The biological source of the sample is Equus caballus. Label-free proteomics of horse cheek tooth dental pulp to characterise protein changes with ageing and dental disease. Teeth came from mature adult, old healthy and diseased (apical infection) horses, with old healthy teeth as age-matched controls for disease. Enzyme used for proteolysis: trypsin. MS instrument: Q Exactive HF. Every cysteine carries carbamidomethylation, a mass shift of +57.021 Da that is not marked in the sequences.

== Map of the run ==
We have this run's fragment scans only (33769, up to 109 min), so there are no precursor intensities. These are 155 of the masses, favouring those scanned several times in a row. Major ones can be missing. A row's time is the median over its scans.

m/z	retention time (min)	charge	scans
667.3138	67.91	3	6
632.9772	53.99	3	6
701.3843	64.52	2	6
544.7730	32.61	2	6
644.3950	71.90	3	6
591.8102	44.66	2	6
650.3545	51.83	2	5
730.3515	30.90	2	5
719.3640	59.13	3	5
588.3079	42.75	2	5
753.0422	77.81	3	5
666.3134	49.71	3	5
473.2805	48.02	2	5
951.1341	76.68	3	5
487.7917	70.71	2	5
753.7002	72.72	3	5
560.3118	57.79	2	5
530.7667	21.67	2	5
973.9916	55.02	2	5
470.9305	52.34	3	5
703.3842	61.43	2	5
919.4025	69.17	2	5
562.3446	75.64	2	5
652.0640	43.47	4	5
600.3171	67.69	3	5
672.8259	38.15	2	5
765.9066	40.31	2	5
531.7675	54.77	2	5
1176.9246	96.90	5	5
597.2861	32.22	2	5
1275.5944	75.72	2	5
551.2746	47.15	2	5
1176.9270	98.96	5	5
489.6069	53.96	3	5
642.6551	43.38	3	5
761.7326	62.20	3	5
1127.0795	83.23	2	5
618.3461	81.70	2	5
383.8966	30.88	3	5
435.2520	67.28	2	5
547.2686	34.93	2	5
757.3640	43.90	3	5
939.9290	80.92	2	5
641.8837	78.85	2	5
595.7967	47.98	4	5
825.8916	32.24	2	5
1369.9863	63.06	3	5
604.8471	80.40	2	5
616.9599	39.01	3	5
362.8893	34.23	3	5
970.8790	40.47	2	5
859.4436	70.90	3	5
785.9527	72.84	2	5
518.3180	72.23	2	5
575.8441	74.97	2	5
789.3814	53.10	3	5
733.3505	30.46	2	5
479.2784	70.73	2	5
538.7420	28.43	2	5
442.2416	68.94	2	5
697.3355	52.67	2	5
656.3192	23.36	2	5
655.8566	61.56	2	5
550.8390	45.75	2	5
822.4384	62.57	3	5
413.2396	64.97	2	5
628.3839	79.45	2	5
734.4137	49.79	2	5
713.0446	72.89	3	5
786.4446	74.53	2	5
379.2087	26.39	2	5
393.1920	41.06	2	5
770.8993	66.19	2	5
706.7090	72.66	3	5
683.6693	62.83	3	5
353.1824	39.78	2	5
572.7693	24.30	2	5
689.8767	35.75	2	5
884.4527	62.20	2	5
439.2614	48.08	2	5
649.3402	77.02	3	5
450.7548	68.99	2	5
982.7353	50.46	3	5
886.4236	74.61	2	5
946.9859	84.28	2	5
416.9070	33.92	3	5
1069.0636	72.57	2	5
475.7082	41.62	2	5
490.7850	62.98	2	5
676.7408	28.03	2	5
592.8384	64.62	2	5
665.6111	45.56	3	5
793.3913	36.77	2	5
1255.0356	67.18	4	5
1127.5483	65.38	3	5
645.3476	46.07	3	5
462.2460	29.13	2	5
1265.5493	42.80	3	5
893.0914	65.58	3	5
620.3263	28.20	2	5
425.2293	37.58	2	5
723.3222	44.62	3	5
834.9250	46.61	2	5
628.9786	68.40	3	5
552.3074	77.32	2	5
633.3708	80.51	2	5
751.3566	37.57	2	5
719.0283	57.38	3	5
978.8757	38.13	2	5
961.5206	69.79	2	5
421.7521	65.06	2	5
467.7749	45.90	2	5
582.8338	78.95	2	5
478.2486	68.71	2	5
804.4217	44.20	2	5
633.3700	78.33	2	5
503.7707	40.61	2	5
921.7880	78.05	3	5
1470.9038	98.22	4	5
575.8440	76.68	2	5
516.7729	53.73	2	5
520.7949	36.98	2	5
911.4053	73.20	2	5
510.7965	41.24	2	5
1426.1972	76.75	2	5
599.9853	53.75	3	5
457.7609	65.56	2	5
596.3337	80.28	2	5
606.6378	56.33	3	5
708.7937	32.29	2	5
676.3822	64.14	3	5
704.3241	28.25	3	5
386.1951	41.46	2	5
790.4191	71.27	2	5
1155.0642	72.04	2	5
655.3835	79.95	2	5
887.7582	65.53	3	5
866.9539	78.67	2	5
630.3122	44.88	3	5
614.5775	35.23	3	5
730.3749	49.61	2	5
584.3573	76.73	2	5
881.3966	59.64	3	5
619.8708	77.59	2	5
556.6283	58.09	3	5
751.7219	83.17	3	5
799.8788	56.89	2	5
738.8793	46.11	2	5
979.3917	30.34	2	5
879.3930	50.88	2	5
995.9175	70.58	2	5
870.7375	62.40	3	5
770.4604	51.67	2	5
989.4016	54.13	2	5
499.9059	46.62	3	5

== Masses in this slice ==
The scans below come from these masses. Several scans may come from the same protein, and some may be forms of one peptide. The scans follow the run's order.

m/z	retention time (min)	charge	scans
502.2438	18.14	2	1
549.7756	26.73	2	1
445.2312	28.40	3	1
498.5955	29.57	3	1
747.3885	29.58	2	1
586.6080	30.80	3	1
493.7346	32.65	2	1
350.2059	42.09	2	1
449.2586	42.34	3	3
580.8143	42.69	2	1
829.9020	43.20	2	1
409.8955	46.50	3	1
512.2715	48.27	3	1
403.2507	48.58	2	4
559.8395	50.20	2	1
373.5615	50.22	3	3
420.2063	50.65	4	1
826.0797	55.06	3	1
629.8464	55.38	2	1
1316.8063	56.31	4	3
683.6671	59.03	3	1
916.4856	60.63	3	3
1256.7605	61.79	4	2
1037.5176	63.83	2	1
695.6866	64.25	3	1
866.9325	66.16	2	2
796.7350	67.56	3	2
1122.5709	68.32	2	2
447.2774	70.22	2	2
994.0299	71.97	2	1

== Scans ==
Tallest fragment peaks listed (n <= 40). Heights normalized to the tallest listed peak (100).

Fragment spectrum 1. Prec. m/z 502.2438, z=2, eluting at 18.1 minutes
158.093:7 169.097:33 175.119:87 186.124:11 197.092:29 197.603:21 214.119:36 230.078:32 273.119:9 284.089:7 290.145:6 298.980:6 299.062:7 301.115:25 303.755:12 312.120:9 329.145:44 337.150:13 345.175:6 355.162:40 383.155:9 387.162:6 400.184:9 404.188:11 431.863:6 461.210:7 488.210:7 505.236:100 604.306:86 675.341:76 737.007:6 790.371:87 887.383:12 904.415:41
Possible peptides:
* VNDAVTNDR (99%)
Protein: Immmunoglobulin lambda light chain variable region (IGL, A0A0A1E938)
Marked peaks: 158.093 [y1-NH3] | 175.119 [y1] | 186.124 [a2] | 197.092 [b2-NH3] | 214.119 [b2] | 230.078 [internal ND] | 273.119 [y2-NH3] | 290.145 [y2] | 301.115 [internal NDA] | 312.120 [b3-NH3] | 329.145 [b3] | 383.155 [b4-NH3] | 387.162 [y3-NH3] | 400.184 [b4] | 404.188 [y3] | 488.210 [y4-NH3] | 505.236 [y4] | 604.306 [y5] | 675.341 [y6] | 790.371 [y7] | 887.383 [y8-NH3] | 904.415 [y8]

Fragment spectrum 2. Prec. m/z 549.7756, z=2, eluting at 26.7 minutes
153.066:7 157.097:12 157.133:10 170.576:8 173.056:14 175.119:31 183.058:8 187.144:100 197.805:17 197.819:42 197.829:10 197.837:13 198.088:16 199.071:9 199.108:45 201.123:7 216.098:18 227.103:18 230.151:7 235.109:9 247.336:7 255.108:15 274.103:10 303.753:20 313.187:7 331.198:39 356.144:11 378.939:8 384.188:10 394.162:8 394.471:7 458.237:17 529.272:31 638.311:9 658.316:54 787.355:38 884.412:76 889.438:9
Possible peptides:
* TLPEEAGPER (99%)
Protein: von Willebrand factor A domain-containing protein 1 (VWA1, A0A9L0SYE1)
Marked peaks: 175.119 [y1] | 187.144 [a2] | 199.108 [internal PE-CO] | 227.103 [internal PE] | 356.144 [internal PEE] | 384.188 [y3-NH3] | 458.237 [y4] | 529.272 [y5] | 658.316 [y6] | 787.355 [y7] | 884.412 [y8]

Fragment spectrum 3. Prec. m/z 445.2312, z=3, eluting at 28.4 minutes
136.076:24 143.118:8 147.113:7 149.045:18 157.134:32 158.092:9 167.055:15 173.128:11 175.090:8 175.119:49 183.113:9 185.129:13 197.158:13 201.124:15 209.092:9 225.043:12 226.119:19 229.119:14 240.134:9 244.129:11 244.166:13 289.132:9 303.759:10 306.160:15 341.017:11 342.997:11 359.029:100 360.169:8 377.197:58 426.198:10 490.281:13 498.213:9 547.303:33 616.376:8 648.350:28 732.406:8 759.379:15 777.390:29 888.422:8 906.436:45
Possible peptides:
* LADKEETGIAMR (99%)
Protein: Protein-glutamine gamma-glutamyltransferase 2 (TGM2, A0A9L0SSX2)
Marked peaks: 157.134 [a2] | 158.092 [y1-NH3] | 175.119 [y1] | 185.129 [b2] | 244.129 [internal DK] | 289.132 [y2-NH3] | 306.160 [y2] | 360.169 [y3-NH3] | 377.197 [y3] | 490.281 [y4] | 547.303 [y5] | 648.350 [y6] | 759.379 [y7-H2O] | 777.390 [y7] | 888.422 [y8-H2O] | 906.436 [y8]

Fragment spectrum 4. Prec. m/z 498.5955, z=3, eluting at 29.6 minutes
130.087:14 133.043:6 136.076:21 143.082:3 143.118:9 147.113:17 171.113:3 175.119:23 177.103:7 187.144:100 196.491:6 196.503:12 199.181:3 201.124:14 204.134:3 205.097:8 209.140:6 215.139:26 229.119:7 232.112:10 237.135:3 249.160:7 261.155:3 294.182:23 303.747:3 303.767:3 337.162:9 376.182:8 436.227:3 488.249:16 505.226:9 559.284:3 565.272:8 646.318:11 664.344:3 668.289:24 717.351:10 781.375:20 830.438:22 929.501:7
Possible peptides:
* VEAQHVLASAPTDR (99%)
Protein: Pyrroline-5-carboxylate reductase (PYCR3, F6UGK7)
Marked peaks: 175.119 [y1] | 201.124 [a2] | 229.119 [b2] | 337.162 [internal AQH] | 488.249 [y4] | 559.284 [y5] | 565.272 [b5] | 646.318 [y6] | 664.344 [b6] | 717.351 [y7] | 830.438 [y8] | 929.501 [y9]

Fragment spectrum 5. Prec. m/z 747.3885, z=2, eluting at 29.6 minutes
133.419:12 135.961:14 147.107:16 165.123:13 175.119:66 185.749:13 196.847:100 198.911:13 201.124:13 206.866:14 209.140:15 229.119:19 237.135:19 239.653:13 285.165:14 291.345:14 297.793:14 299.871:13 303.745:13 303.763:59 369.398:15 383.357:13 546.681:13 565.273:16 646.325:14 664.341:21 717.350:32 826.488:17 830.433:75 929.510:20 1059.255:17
Same neutral mass as scan 4, at another charge and at about the same time. Shared peaks include scan 4's b2, b5, b6, y1, y6, y7, y8 and y9.
Possible peptides:
* VEAQHVLASAPTDR (90%)
Protein: Pyrroline-5-carboxylate reductase (PYCR3, F6UGK7)
Marked peaks: 175.119 [y1] | 201.124 [a2] | 229.119 [b2] | 565.273 [b5] | 646.325 [y6] | 664.341 [b6] | 717.350 [y7] | 830.433 [y8] | 929.510 [y9]

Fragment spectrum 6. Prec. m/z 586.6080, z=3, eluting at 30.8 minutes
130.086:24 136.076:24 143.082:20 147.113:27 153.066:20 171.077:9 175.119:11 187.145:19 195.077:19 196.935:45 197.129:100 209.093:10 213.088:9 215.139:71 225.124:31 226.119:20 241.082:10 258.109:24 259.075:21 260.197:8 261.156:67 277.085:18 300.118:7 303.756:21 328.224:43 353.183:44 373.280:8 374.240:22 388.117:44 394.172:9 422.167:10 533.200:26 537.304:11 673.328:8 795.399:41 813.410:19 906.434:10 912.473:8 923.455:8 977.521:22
Possible peptides:
* ELQEM[Oxidation]STQGSNYINK (90%)
Protein: Clusterin (CLU, Q29482)
Marked peaks: 130.086 [y1-NH3] | 136.076 [imm Y] | 147.113 [y1] | 215.139 [a2] | 225.124 [b2-H2O] | 261.156 [y2] | 353.183 [b3-H2O] | 374.240 [y3] | 422.167 [internal GSNY] | 537.304 [y4] | 795.399 [y7] | 906.434 [y8-NH3] | 923.455 [y8]

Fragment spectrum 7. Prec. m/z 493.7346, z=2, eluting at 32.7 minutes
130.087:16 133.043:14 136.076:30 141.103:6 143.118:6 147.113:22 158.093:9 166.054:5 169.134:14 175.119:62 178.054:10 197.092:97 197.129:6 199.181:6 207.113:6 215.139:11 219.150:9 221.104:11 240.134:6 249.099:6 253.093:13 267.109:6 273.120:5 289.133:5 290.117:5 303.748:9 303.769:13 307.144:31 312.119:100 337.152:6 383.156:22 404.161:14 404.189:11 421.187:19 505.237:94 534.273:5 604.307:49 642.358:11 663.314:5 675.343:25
Possible peptides:
* VN[Ammonia-loss]DAVTNDR (40%)
Protein: Immmunoglobulin lambda light chain variable region (IGL, A0A0A1E938), if the peptide is right
Marked peaks: 158.093 [y1-NH3] | 175.119 [y1] | 197.092 [b2] | 273.120 [y2-NH3] | 312.119 [b3] | 383.156 [b4] | 404.189 [y3] | 505.237 [y4] | 604.307 [y5] | 675.343 [y6]

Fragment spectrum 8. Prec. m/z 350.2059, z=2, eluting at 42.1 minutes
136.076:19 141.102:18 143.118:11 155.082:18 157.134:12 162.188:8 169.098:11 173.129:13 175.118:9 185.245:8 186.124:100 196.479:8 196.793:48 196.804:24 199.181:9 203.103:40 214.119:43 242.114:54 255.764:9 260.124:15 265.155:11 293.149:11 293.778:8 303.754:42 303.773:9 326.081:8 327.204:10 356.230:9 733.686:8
Possible peptides:
* NVIIGPS (95%)
Protein: Protein-glutamine gamma-glutamyltransferase 2 (TGM2, A0A9L0SSX2)
Marked peaks: 155.082 [internal GP] | 186.124 [a2] | 203.103 [y2] | 214.119 [b2] | 242.114 [y3-H2O] | 260.124 [y3] | 327.204 [b3]

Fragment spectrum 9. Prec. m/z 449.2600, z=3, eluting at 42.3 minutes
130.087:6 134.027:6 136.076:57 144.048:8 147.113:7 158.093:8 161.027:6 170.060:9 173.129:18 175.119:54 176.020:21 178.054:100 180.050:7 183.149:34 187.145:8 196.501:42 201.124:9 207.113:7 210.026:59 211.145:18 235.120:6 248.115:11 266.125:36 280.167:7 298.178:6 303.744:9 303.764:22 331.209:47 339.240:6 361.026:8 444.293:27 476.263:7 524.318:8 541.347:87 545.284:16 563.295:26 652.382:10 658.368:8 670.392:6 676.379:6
Possible peptides:
* GAHPLSIEPIGVR (99%)
Protein: Ceruloplasmin (CP, F6PQ46)
Marked peaks: 158.093 [y1-NH3] | 173.129 [internal LS-CO] | 175.119 [y1] | 183.149 [internal PL-CO] | 201.124 [internal LS] | 211.145 [internal PL] | 235.120 [internal HP] | 248.115 [b3-H2O] | 266.125 [b3] | 280.167 [internal PLS-H2O] | 298.178 [internal PLS] | 331.209 [y3] | 444.293 [y4] | 476.263 [b5] | 524.318 [y5-NH3] | 541.347 [y5] | 545.284 [b6-H2O] | 563.295 [b6] | 652.382 [y6-H2O] | 658.368 [b7-H2O] | 670.392 [y6] | 676.379 [b7]

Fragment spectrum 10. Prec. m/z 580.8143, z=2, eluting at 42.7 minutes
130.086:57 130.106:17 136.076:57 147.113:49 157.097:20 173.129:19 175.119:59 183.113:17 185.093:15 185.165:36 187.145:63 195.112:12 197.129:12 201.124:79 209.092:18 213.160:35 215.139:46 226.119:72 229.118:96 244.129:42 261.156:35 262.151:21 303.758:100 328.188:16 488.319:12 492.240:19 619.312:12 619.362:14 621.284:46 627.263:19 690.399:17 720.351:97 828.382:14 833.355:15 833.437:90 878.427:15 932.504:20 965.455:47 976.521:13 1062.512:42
Possible peptides:
* LDVLVETESR (99%)
Protein: Lysosomal alpha-glucosidase (GAA, F6W5W1)
Marked peaks: 175.119 [y1] | 201.124 [a2] | 229.118 [b2] | 262.151 [y2] | 328.188 [b3] | 492.240 [y4] | 621.284 [y5] | 720.351 [y6] | 833.437 [y7] | 932.504 [y8]

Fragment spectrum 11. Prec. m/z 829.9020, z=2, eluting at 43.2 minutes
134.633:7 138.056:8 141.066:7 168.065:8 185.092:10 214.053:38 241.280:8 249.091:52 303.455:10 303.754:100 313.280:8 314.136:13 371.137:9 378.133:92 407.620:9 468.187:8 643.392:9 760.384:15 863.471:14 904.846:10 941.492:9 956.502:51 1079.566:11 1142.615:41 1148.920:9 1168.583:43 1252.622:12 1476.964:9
Possible peptides:
* TM[Oxidation]EIPDPVEAGQEVK (90%)
Protein: Protein-glutamine gamma-glutamyltransferase 2 (TGM2, A0A9L0SSX2)
Marked peaks: 185.092 [b2-CH4SO] | 249.091 [b2] | 314.136 [b3-CH4SO] | 378.133 [b3] | 760.384 [y7] | 956.502 [y9] | 1168.583 [y11]

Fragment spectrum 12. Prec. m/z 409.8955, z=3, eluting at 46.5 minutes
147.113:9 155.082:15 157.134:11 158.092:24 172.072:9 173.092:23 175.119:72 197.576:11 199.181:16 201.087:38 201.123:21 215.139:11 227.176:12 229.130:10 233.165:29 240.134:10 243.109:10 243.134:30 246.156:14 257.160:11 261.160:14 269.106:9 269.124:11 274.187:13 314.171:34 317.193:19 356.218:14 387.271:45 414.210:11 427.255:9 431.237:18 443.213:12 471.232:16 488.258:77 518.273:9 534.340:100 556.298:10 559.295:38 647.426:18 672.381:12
Possible peptides:
* AEILELAGNAAR (99%)
Protein: MacroH2A.2 histone (MACROH2A2, F7E3F2)
Marked peaks: 158.092 [y1-NH3] | 172.072 [internal GN] | 173.092 [a2] | 175.119 [y1] | 199.181 [internal IL-CO] | 201.087 [b2] | 215.139 [internal EI-CO] | 227.176 [internal IL] | 229.130 [y2-NH3] | 243.109 [internal AGN] | 243.134 [internal EI] | 246.156 [y2] | 314.171 [b3] | 317.193 [y3] | 356.218 [internal EIL] | 414.210 [y4-NH3] | 427.255 [b4] | 431.237 [y4] | 471.232 [y5-NH3] | 488.258 [y5] | 556.298 [b5] | 559.295 [y6] | 672.381 [y7]

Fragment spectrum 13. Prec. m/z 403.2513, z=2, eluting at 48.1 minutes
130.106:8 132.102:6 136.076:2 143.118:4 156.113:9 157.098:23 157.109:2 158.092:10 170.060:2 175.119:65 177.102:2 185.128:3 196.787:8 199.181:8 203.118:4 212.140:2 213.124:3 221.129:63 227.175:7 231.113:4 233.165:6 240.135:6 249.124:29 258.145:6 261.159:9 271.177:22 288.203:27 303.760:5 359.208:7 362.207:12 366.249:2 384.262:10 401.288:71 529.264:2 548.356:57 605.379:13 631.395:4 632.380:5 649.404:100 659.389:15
Possible peptides:
* GVTFLLR (99%)
Protein: Alpha-1-B glycoprotein (A1BG, F6VJR6)
Marked peaks: 157.098 [b2] | 157.109 [y1-H2O] | 158.092 [y1-NH3] | 175.119 [y1] | 199.181 [internal LL-CO] | 221.129 [internal TF-CO] | 227.175 [internal LL] | 231.113 [internal TF-H2O] | 233.165 [internal FL-CO] | 240.135 [b3-H2O] | 249.124 [internal TF] | 258.145 [b3] | 261.159 [internal FL] | 271.177 [y2-NH3] | 288.203 [y2] | 362.207 [internal TFL] | 384.262 [y3-NH3] | 401.288 [y3] | 548.356 [y4] | 631.395 [y5-H2O] | 632.380 [y5-NH3] | 649.404 [y5]

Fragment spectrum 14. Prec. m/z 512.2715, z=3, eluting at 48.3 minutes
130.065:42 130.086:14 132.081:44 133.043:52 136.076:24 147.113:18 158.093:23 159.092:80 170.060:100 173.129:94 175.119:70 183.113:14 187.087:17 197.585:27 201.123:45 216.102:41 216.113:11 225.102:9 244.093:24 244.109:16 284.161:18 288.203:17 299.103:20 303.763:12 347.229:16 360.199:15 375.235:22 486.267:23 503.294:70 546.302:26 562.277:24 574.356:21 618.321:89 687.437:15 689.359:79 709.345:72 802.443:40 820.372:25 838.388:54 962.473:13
Possible peptides:
* VTSLTACLADQSLR (99%)
Protein: Thy-1 membrane glycoprotein (THY1, A0A9L0TJ45)
Marked peaks: 133.043 [imm C(cam)] | 158.093 [y1-NH3] | 173.129 [a2] | 175.119 [y1] | 183.113 [b2-H2O] | 201.123 [b2] | 244.093 [internal DQ] | 288.203 [y2] | 375.235 [y3] | 486.267 [y4-NH3] | 503.294 [y4] | 618.321 [y5] | 689.359 [y6] | 802.443 [y7] | 962.473 [y8]

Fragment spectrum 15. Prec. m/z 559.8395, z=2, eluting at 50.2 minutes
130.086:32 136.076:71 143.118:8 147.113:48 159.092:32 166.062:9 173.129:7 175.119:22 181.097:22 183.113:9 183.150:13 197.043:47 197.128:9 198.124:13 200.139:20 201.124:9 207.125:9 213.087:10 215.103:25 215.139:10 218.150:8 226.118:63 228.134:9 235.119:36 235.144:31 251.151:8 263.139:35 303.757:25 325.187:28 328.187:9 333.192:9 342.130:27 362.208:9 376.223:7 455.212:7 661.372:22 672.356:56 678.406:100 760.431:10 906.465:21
Possible peptides:
* VDLLPLHVGR (90%)
Protein: Protein-glutamine gamma-glutamyltransferase 2 (TGM2, A0A9L0SSX2)
Marked peaks: 175.119 [y1] | 215.103 [b2] | 328.187 [b3] | 661.372 [y6-NH3] | 678.406 [y6]

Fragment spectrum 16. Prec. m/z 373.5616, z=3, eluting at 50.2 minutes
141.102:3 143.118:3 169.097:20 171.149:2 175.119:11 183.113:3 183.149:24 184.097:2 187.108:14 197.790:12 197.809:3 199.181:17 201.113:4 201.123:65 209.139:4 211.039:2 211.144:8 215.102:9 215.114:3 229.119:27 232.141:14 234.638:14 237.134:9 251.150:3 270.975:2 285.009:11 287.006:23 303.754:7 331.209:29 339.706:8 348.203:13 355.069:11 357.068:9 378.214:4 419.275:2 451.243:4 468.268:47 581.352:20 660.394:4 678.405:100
The same neutral mass as scan 15, in a different charge state and at about the same time. Recurring here: that scan's b2, y1 and y6.
Possible peptides:
* VDLLPLHVGR (99%)
Protein: Protein-glutamine gamma-glutamyltransferase 2 (TGM2, A0A9L0SSX2)
Marked peaks: 175.119 [y1] | 183.149 [internal LP-CO] | 187.108 [a2] | 201.123 [internal DL-CO] | 209.139 [internal HV-CO] | 211.144 [internal LP] | 215.102 [b2] | 215.114 [y2-NH3] | 229.119 [internal DL] | 232.141 [y2] | 234.638 [y4²⁺] | 237.134 [internal HV] | 251.150 [internal LH] | 331.209 [y3] | 339.706 [y6²⁺] | 348.203 [internal PLH] | 451.243 [y4-NH3] | 468.268 [y4] | 581.352 [y5] | 678.405 [y6]

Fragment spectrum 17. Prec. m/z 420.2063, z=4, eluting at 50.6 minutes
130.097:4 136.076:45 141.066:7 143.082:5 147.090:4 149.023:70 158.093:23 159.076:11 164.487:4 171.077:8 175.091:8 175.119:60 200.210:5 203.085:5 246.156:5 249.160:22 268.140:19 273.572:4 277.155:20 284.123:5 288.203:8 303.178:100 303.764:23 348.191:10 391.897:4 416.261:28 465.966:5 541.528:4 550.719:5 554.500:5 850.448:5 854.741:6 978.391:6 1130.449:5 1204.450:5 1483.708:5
Possible peptides: unidentified

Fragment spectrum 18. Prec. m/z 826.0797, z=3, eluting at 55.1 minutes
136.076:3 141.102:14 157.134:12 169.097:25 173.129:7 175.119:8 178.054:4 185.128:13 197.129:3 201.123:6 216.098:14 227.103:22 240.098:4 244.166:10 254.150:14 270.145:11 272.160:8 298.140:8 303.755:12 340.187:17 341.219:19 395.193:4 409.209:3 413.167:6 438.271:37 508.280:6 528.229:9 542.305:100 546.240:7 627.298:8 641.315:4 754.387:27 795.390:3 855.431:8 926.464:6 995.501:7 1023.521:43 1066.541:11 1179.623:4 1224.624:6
Possible peptides:
* LSDETLPAPELSAEPATPDPAAGAR (90%)
Protein: Alpha-1-B glycoprotein (A1BG, F6VJR6)
Marked peaks: 141.102 [internal PA-CO] | 169.097 [internal PA] | 173.129 [a2] | 175.119 [y1] | 201.123 [b2] | 227.103 [internal PE] | 254.150 [internal LSA-H2O] | 270.145 [internal PAT] | 272.160 [internal LSA] | 298.140 [b3-H2O] | 340.187 [internal PEL] | 395.193 [internal PAPE] | 508.280 [internal PAPEL] | 528.229 [b5-H2O] | 542.305 [y6] | 546.240 [b5] | 627.298 [internal PELSAE] | 641.315 [b6-H2O] | 754.387 [y8] | 855.431 [y9] | 926.464 [y10] | 1023.521 [y11]

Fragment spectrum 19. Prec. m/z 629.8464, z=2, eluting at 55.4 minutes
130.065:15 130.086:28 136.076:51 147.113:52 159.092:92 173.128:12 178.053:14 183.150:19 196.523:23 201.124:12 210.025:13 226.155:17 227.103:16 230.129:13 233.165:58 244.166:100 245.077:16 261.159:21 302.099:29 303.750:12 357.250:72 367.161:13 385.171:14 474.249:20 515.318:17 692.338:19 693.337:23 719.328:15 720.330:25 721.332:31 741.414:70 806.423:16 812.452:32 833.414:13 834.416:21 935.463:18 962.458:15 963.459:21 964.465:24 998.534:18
Possible peptides:
* IFWAPESAPLK (99%)
Protein: Cofilin 1 (CFL1, F7DXG8)
Marked peaks: 130.086 [y1-NH3] | 147.113 [y1] | 159.092 [imm W] | 227.103 [internal PE] | 233.165 [a2] | 261.159 [b2] | 357.250 [y3] | 385.171 [internal APES] | 515.318 [y5] | 741.414 [y7] | 812.452 [y8] | 998.534 [y9]

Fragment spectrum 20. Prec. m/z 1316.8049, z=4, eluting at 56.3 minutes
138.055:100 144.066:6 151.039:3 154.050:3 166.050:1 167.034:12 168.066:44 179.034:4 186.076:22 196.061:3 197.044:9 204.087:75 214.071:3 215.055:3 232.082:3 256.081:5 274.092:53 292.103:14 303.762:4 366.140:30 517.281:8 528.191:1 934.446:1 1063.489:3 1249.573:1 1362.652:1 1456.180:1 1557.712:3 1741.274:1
Possible peptides:
* LKESQGVCNETMTALWEECKPCLK, glycosylated (about 2353 Da of glycan, composition uncertain) (90%)
Protein: Clusterin (CLU, Q29482)
Marked peaks: 138.055 [ox HexNAc fragment] | 144.066 [ox HexNAc fragment] | 168.066 [ox HexNAc-2H2O] | 186.076 [ox HexNAc-H2O] | 204.087 [ox HexNAc] | 366.140 [ox HexHexNAc] | 517.281 [y4] | 528.191 [ox Hex2HexNAc] | 934.446 [y7] | 1063.489 [y8] | 1249.573 [y9] | 1362.652 [y10] | 1456.180 [Y0²⁺] | 1557.712 [Y1²⁺]

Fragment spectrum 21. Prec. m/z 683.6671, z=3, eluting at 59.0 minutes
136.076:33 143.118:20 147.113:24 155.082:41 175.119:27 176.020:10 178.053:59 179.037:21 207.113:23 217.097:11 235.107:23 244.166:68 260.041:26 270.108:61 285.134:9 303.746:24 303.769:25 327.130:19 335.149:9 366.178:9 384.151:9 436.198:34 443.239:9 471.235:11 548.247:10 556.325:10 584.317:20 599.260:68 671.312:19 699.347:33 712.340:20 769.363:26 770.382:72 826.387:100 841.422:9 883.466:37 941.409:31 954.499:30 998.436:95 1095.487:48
Possible peptides:
* VSFHLDALAPGDGGLYTCR (99%)
Protein: Alpha-1-B glycoprotein (A1BG, F6VJR6)
Marked peaks: 136.076 [imm Y] | 155.082 [internal PG] | 175.119 [y1] | 207.113 [internal SF-CO] | 217.097 [internal SF-H2O] | 235.107 [internal SF] | 270.108 [internal PGD] | 285.134 [internal FH] | 327.130 [internal PGDG] | 335.149 [y2] | 366.178 [internal HLD] | 384.151 [internal PGDGG] | 436.198 [y3] | 443.239 [a4] | 471.235 [b4] | 548.247 [y10²⁺] | 556.325 [a5] | 584.317 [b5] | 599.260 [y4] | 699.347 [b6] | 712.340 [y5] | 769.363 [y6] | 770.382 [b7] | 826.387 [y7] | 883.466 [b8] | 941.409 [y8] | 954.499 [b9] | 998.436 [y9] | 1095.487 [y10]

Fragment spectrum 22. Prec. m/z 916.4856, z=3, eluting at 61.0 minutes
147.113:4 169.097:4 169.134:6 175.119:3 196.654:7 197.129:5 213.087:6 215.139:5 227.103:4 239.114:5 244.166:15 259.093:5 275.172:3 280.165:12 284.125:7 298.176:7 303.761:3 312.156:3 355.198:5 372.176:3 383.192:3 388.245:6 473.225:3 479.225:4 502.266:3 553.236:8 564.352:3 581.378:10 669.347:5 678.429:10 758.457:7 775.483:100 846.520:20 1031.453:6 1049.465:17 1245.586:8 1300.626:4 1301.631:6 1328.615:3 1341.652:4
Possible peptides:
* THAAGDPSGPSAPVTIEELAAPPPPVLR (90%)
Protein: Alpha-1-B glycoprotein (A1BG, F6VJR6)
Marked peaks: 169.097 [internal AP] | 169.134 [internal PV-CO] | 175.119 [y1] | 197.129 [internal PV] | 213.087 [internal DP] | 215.139 [internal TI] | 239.114 [b2] | 259.093 [internal EE] | 280.165 [internal PVT-H2O] | 298.176 [internal PVT] | 355.198 [internal SAPV] | 372.176 [internal IEE] | 388.245 [y7²⁺] | 473.225 [internal TIEE] | 553.236 [b6] | 564.352 [y5-NH3] | 581.378 [y5] | 669.347 [internal PVTIEE] | 678.429 [y6] | 758.457 [y7-NH3] | 775.483 [y7] | 846.520 [y8] | 1031.453 [b12-H2O] | 1049.465 [b12] | 1245.586 [b14] | 1328.615 [b15-H2O]

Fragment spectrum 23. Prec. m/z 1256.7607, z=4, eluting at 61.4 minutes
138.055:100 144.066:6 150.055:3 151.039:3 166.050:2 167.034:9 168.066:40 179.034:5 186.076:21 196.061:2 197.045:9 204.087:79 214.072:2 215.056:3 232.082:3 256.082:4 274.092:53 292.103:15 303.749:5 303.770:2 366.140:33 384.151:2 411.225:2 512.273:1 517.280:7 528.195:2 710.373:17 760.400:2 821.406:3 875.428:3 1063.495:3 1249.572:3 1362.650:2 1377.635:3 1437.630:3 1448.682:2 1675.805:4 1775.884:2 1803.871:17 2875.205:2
Possible peptides: unassigned

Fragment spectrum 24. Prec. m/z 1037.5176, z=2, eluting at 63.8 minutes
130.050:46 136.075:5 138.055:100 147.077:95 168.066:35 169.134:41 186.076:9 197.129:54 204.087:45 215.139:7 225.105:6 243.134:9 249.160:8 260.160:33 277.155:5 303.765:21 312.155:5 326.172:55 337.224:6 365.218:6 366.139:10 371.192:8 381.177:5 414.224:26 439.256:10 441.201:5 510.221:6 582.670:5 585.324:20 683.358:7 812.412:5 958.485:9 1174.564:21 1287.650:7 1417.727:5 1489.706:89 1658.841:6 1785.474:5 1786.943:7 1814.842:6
Possible peptides:
* AWRPTAFQSELSDPVELQ (90%)
Protein: Alpha-1-B glycoprotein (A1BG, F6VJR6)
Marked peaks: 130.050 [y1-NH3] | 147.077 [y1] | 169.134 [internal PV-CO] | 197.129 [internal PV] | 243.134 [y2-NH3] | 260.160 [y2] | 312.155 [internal DPV] | 326.172 [internal PVE] | 371.192 [y3-H2O] | 414.224 [b3] | 439.256 [internal PVEL] | 441.201 [internal DPVE] | 585.324 [y5] | 683.358 [b6] | 812.412 [b7-H2O] | 958.485 [b8] | 1174.564 [b10] | 1287.650 [b11] | 1489.706 [b13]

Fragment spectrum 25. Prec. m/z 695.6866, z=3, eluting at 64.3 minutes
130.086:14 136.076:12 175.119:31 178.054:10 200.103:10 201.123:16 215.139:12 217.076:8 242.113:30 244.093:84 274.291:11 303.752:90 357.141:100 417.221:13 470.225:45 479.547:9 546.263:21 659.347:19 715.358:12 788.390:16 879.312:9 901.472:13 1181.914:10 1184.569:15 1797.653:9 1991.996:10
Possible peptides:
* [Acetyl]-AQDLILGRCDLELEANGR (99%)
Protein: Protein-glutamine gamma-glutamyltransferase 2 (TGM2, A0A9L0SSX2)
Marked peaks: 175.119 [y1] | 242.113 [b2] | 244.093 [internal QD] | 357.141 [b3] | 417.221 [y4] | 470.225 [b4] | 546.263 [y5] | 659.347 [y6] | 788.390 [y7] | 901.472 [y8] | 1184.569 [b10]

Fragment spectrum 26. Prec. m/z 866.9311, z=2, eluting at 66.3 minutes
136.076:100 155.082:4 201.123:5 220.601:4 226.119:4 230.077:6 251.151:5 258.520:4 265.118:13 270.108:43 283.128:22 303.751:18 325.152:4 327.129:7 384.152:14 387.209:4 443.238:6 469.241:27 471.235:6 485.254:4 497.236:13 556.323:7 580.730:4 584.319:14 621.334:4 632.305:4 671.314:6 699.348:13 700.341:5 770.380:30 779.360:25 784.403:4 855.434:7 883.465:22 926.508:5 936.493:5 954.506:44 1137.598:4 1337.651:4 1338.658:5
Relative to scan 21, the neutral mass is about 316.13 Da lighter. The peaks in common include that scan's b4, b5, b6, b7, b8 and b9. Shifted by that mass: that scan's y4 to 283.128 (y2 here), y10 to 779.360 (y8 here).
Possible peptides:
* VSFHLDALAPGDGGLYT (99%)
Protein: Alpha-1-B glycoprotein (A1BG, F6VJR6)
Marked peaks: 136.076 [imm Y] | 155.082 [internal PG] | 226.119 [internal APG] | 230.077 [internal GDG] | 251.151 [internal HL] | 265.118 [y2-H2O] | 270.108 [internal PGD] | 283.128 [y2] | 327.129 [internal PGDG] | 384.152 [internal PGDGG] | 443.238 [a4] | 471.235 [b4] | 485.254 [internal SFHL] | 497.236 [internal PGDGGL] | 556.323 [a5] | 584.319 [b5] | 699.348 [b6] | 700.341 [y14²⁺] | 770.380 [b7] | 779.360 [y8] | 883.465 [b8] | 926.508 [a9] | 936.493 [b9-H2O] | 954.506 [b9] | 1337.651 [b14] | 1338.658 [b14 M+1]

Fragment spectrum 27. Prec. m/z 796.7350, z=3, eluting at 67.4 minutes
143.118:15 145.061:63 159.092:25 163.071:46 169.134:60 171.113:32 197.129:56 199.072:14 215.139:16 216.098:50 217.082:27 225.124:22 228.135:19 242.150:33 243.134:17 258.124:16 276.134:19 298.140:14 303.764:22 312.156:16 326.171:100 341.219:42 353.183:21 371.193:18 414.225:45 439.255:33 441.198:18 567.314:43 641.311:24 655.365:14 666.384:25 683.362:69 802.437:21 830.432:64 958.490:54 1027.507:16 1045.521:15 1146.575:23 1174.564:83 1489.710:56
Compared with scan 24, this peptide measures about 314.16 Da heavier. Recurring here: that scan's b3, b6, b8, b10 and b13.
Possible peptides:
* AWRPTAFQSELSDPVELQVAGS (90%)
Protein: Alpha-1-B glycoprotein (A1BG, F6VJR6)
Marked peaks: 143.118 [internal VA-CO] | 145.061 [y2-H2O] | 159.092 [imm W] | 163.071 [y2] | 169.134 [internal PV-CO] | 171.113 [internal VA] | 197.129 [internal PV] | 199.072 [internal SE-H2O] | 215.139 [internal EL-CO] | 216.098 [y3-H2O] | 217.082 [internal SE] | 225.124 [internal EL-H2O] | 228.135 [internal QV] | 242.150 [internal LQ] | 243.134 [internal EL] | 258.124 [b2] | 276.134 [internal FQ] | 312.156 [internal DPV] | 326.171 [internal PVE] | 341.219 [internal LQV] | 353.183 [internal ELQ-H2O] | 371.193 [internal ELQ] | 414.225 [b3] | 439.255 [internal PVEL] | 441.198 [internal DPVE] | 567.314 [internal PVELQ] | 655.365 [a6] | 666.384 [internal PVELQV] | 683.362 [b6] | 802.437 [y8] | 830.432 [b7] | 958.490 [b8] | 1027.507 [b9-H2O] | 1045.521 [b9] | 1146.575 [a10] | 1174.564 [b10] | 1489.710 [b13]

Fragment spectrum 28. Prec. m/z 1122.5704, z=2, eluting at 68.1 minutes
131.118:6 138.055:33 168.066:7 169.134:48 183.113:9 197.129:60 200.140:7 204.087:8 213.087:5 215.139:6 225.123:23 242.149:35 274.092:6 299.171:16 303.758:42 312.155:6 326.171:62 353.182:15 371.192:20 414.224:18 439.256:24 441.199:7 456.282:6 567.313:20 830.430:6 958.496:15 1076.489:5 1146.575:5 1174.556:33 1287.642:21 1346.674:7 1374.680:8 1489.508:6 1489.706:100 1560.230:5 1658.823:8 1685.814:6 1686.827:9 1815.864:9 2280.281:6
Relative to scan 27, the neutral mass is about 144.06 Da lighter. Recurring here: that scan's b3, b7, b8, b10 and b13.
Possible peptides:
* AWRPTAFQSELSDPVELQVA (90%)
Protein: Alpha-1-B glycoprotein (A1BG, F6VJR6)
Marked peaks: 299.171 [y3-H2O] | 312.155 [internal DPV] | 326.171 [internal PVE] | 353.182 [internal ELQ-H2O] | 371.192 [internal ELQ] | 414.224 [b3] | 439.256 [internal PVEL] | 441.199 [internal DPVE] | 567.313 [internal PVELQ] | 830.430 [b7] | 958.496 [b8] | 1146.575 [a10] | 1174.556 [b10] | 1287.642 [b11] | 1374.680 [b12] | 1489.706 [b13] | 1685.814 [b15] | 1686.827 [b15 M+1]

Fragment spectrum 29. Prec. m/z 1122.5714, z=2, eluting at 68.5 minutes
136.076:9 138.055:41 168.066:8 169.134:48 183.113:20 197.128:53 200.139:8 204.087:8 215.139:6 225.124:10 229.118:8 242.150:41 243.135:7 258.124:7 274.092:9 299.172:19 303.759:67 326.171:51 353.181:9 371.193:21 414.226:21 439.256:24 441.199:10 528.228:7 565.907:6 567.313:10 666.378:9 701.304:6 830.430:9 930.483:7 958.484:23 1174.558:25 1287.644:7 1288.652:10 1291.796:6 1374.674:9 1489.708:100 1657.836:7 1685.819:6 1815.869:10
The same precursor as scan 28 and at about the same time. The peaks in common include scan 28's b3, b7, b8, b10, b11, b12, b13 and b15.
Possible peptides:
* AWRPTAFQSELSDPVELQVA (90%)
Protein: Alpha-1-B glycoprotein (A1BG, F6VJR6)
Marked peaks: 258.124 [b2] | 299.172 [y3-H2O] | 326.171 [internal PVE] | 353.181 [internal ELQ-H2O] | 371.193 [internal ELQ] | 414.226 [b3] | 439.256 [internal PVEL] | 441.199 [internal DPVE] | 567.313 [internal PVELQ] | 666.378 [internal PVELQV] | 830.430 [b7] | 958.484 [b8] | 1174.558 [b10] | 1287.644 [b11] | 1288.652 [b11 M+1] | 1374.674 [b12] | 1489.708 [b13] | 1657.836 [a15] | 1685.819 [b15]

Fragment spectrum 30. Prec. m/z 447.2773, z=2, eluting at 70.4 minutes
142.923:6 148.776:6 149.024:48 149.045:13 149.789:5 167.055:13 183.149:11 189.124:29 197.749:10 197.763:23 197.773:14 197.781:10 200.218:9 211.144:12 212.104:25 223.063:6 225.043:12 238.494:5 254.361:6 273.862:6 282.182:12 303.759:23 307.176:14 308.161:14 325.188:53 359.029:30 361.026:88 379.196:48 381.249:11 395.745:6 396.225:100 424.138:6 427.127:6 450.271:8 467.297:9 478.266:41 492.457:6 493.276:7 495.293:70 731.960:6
Possible peptides:
* NPLAVPLLG (99%)
Protein: Protein-glutamine gamma-glutamyltransferase 2 (TGM2, A0A9L0SSX2)
Marked peaks: 183.149 [internal PL-CO] | 189.124 [y2] | 211.144 [internal PL] | 212.104 [b2] | 282.182 [internal PLA] | 307.176 [b3-H2O] | 308.161 [b3-NH3] | 325.188 [b3] | 379.196 [b4-NH3] | 381.249 [y4-H2O] | 396.225 [b4] | 467.297 [a5] | 478.266 [b5-NH3] | 495.293 [b5]

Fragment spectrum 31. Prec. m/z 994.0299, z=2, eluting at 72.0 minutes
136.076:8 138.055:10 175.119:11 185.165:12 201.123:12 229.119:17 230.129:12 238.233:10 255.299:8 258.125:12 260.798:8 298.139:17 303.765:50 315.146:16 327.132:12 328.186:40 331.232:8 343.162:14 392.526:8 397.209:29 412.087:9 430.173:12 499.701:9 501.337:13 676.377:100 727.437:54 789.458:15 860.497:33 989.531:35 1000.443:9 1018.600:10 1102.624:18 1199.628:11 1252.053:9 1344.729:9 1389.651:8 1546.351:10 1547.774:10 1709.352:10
Possible peptides:
* VLDLSDNQLEALPSGFLR (90%)
Protein: Leucine rich alpha-2-glycoprotein 1 (LRG1, A0A9L0T558)
Marked peaks: 175.119 [y1] | 185.165 [a2] | 328.186 [b3] | 676.377 [y6] | 789.458 [y7] | 860.497 [y8] | 989.531 [y9] | 1102.624 [y10] | 1344.729 [y12]

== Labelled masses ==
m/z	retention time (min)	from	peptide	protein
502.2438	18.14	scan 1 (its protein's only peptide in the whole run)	VNDAVTNDR	IGL (rests on one peptide)
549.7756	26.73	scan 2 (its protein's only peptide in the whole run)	TLPEEAGPER	VWA1 (rests on one peptide)
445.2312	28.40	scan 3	LADKEETGIAMR	TGM2
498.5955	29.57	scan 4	VEAQHVLASAPTDR	PYCR3
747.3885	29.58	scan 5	VEAQHVLASAPTDR	PYCR3
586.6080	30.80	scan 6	ELQEM[Oxidation]STQGSNYINK	CLU
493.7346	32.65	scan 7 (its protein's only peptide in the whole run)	VN[Ammonia-loss]DAVTNDR (only a guess)	IGL, if the peptide is right (rests on one peptide)
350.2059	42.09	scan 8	NVIIGPS	TGM2
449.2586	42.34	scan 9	GAHPLSIEPIGVR	Ceruloplasmin (F6PQ46)
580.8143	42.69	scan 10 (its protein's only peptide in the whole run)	LDVLVETESR	GAA (rests on one peptide)
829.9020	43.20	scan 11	TM[Oxidation]EIPDPVEAGQEVK	TGM2
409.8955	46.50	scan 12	AEILELAGNAAR	MACROH2A2
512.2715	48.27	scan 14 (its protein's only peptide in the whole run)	VTSLTACLADQSLR	THY1 (rests on one peptide)
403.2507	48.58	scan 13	GVTFLLR	A1BG
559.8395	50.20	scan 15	VDLLPLHVGR	TGM2
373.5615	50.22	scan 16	VDLLPLHVGR	TGM2
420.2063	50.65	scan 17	not assigned	-
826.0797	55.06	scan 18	LSDETLPAPELSAEPATPDPAAGAR	A1BG
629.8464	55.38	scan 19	IFWAPESAPLK	CFL1
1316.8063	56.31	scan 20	LKESQGVCNETMTALWEECKPCLK, glycosylated (about 2353 Da of glycan, composition uncertain)	CLU
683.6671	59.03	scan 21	VSFHLDALAPGDGGLYTCR	A1BG
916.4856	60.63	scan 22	THAAGDPSGPSAPVTIEELAAPPPPVLR	A1BG
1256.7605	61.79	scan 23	not assigned	-
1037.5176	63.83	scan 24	AWRPTAFQSELSDPVELQ	A1BG
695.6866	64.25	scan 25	[Acetyl]-AQDLILGRCDLELEANGR	TGM2
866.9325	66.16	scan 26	VSFHLDALAPGDGGLYT	A1BG
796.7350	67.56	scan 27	AWRPTAFQSELSDPVELQVAGS	A1BG
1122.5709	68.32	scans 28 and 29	AWRPTAFQSELSDPVELQVA	A1BG
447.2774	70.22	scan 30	NPLAVPLLG	TGM2
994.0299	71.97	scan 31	VLDLSDNQLEALPSGFLR	LRG1

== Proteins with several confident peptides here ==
- Scans 3, 8, 11, 15, 16, 25 and 30: 6 peptides of Protein-glutamine gamma-glutamyltransferase 2 (TGM2, A0A9L0SSX2). These scans cover residues 2-19, 384-395, 530-538, 554-568, 571-580 and 600-606 of its 606 residues.
- Scans 6 and 20: 2 peptides of Clusterin (CLU, Q29482). These scans cover residues 29-43 and 94-117 of its 449 residues.
- Scans 13, 18, 21, 22, 24, 26, 27, 28 and 29: 8 peptides of Alpha-1-B glycoprotein (A1BG, F6VJR6). These scans cover residues 148-154, 189-216, 265-283, 306-330 and 485-506 of its 506 residues.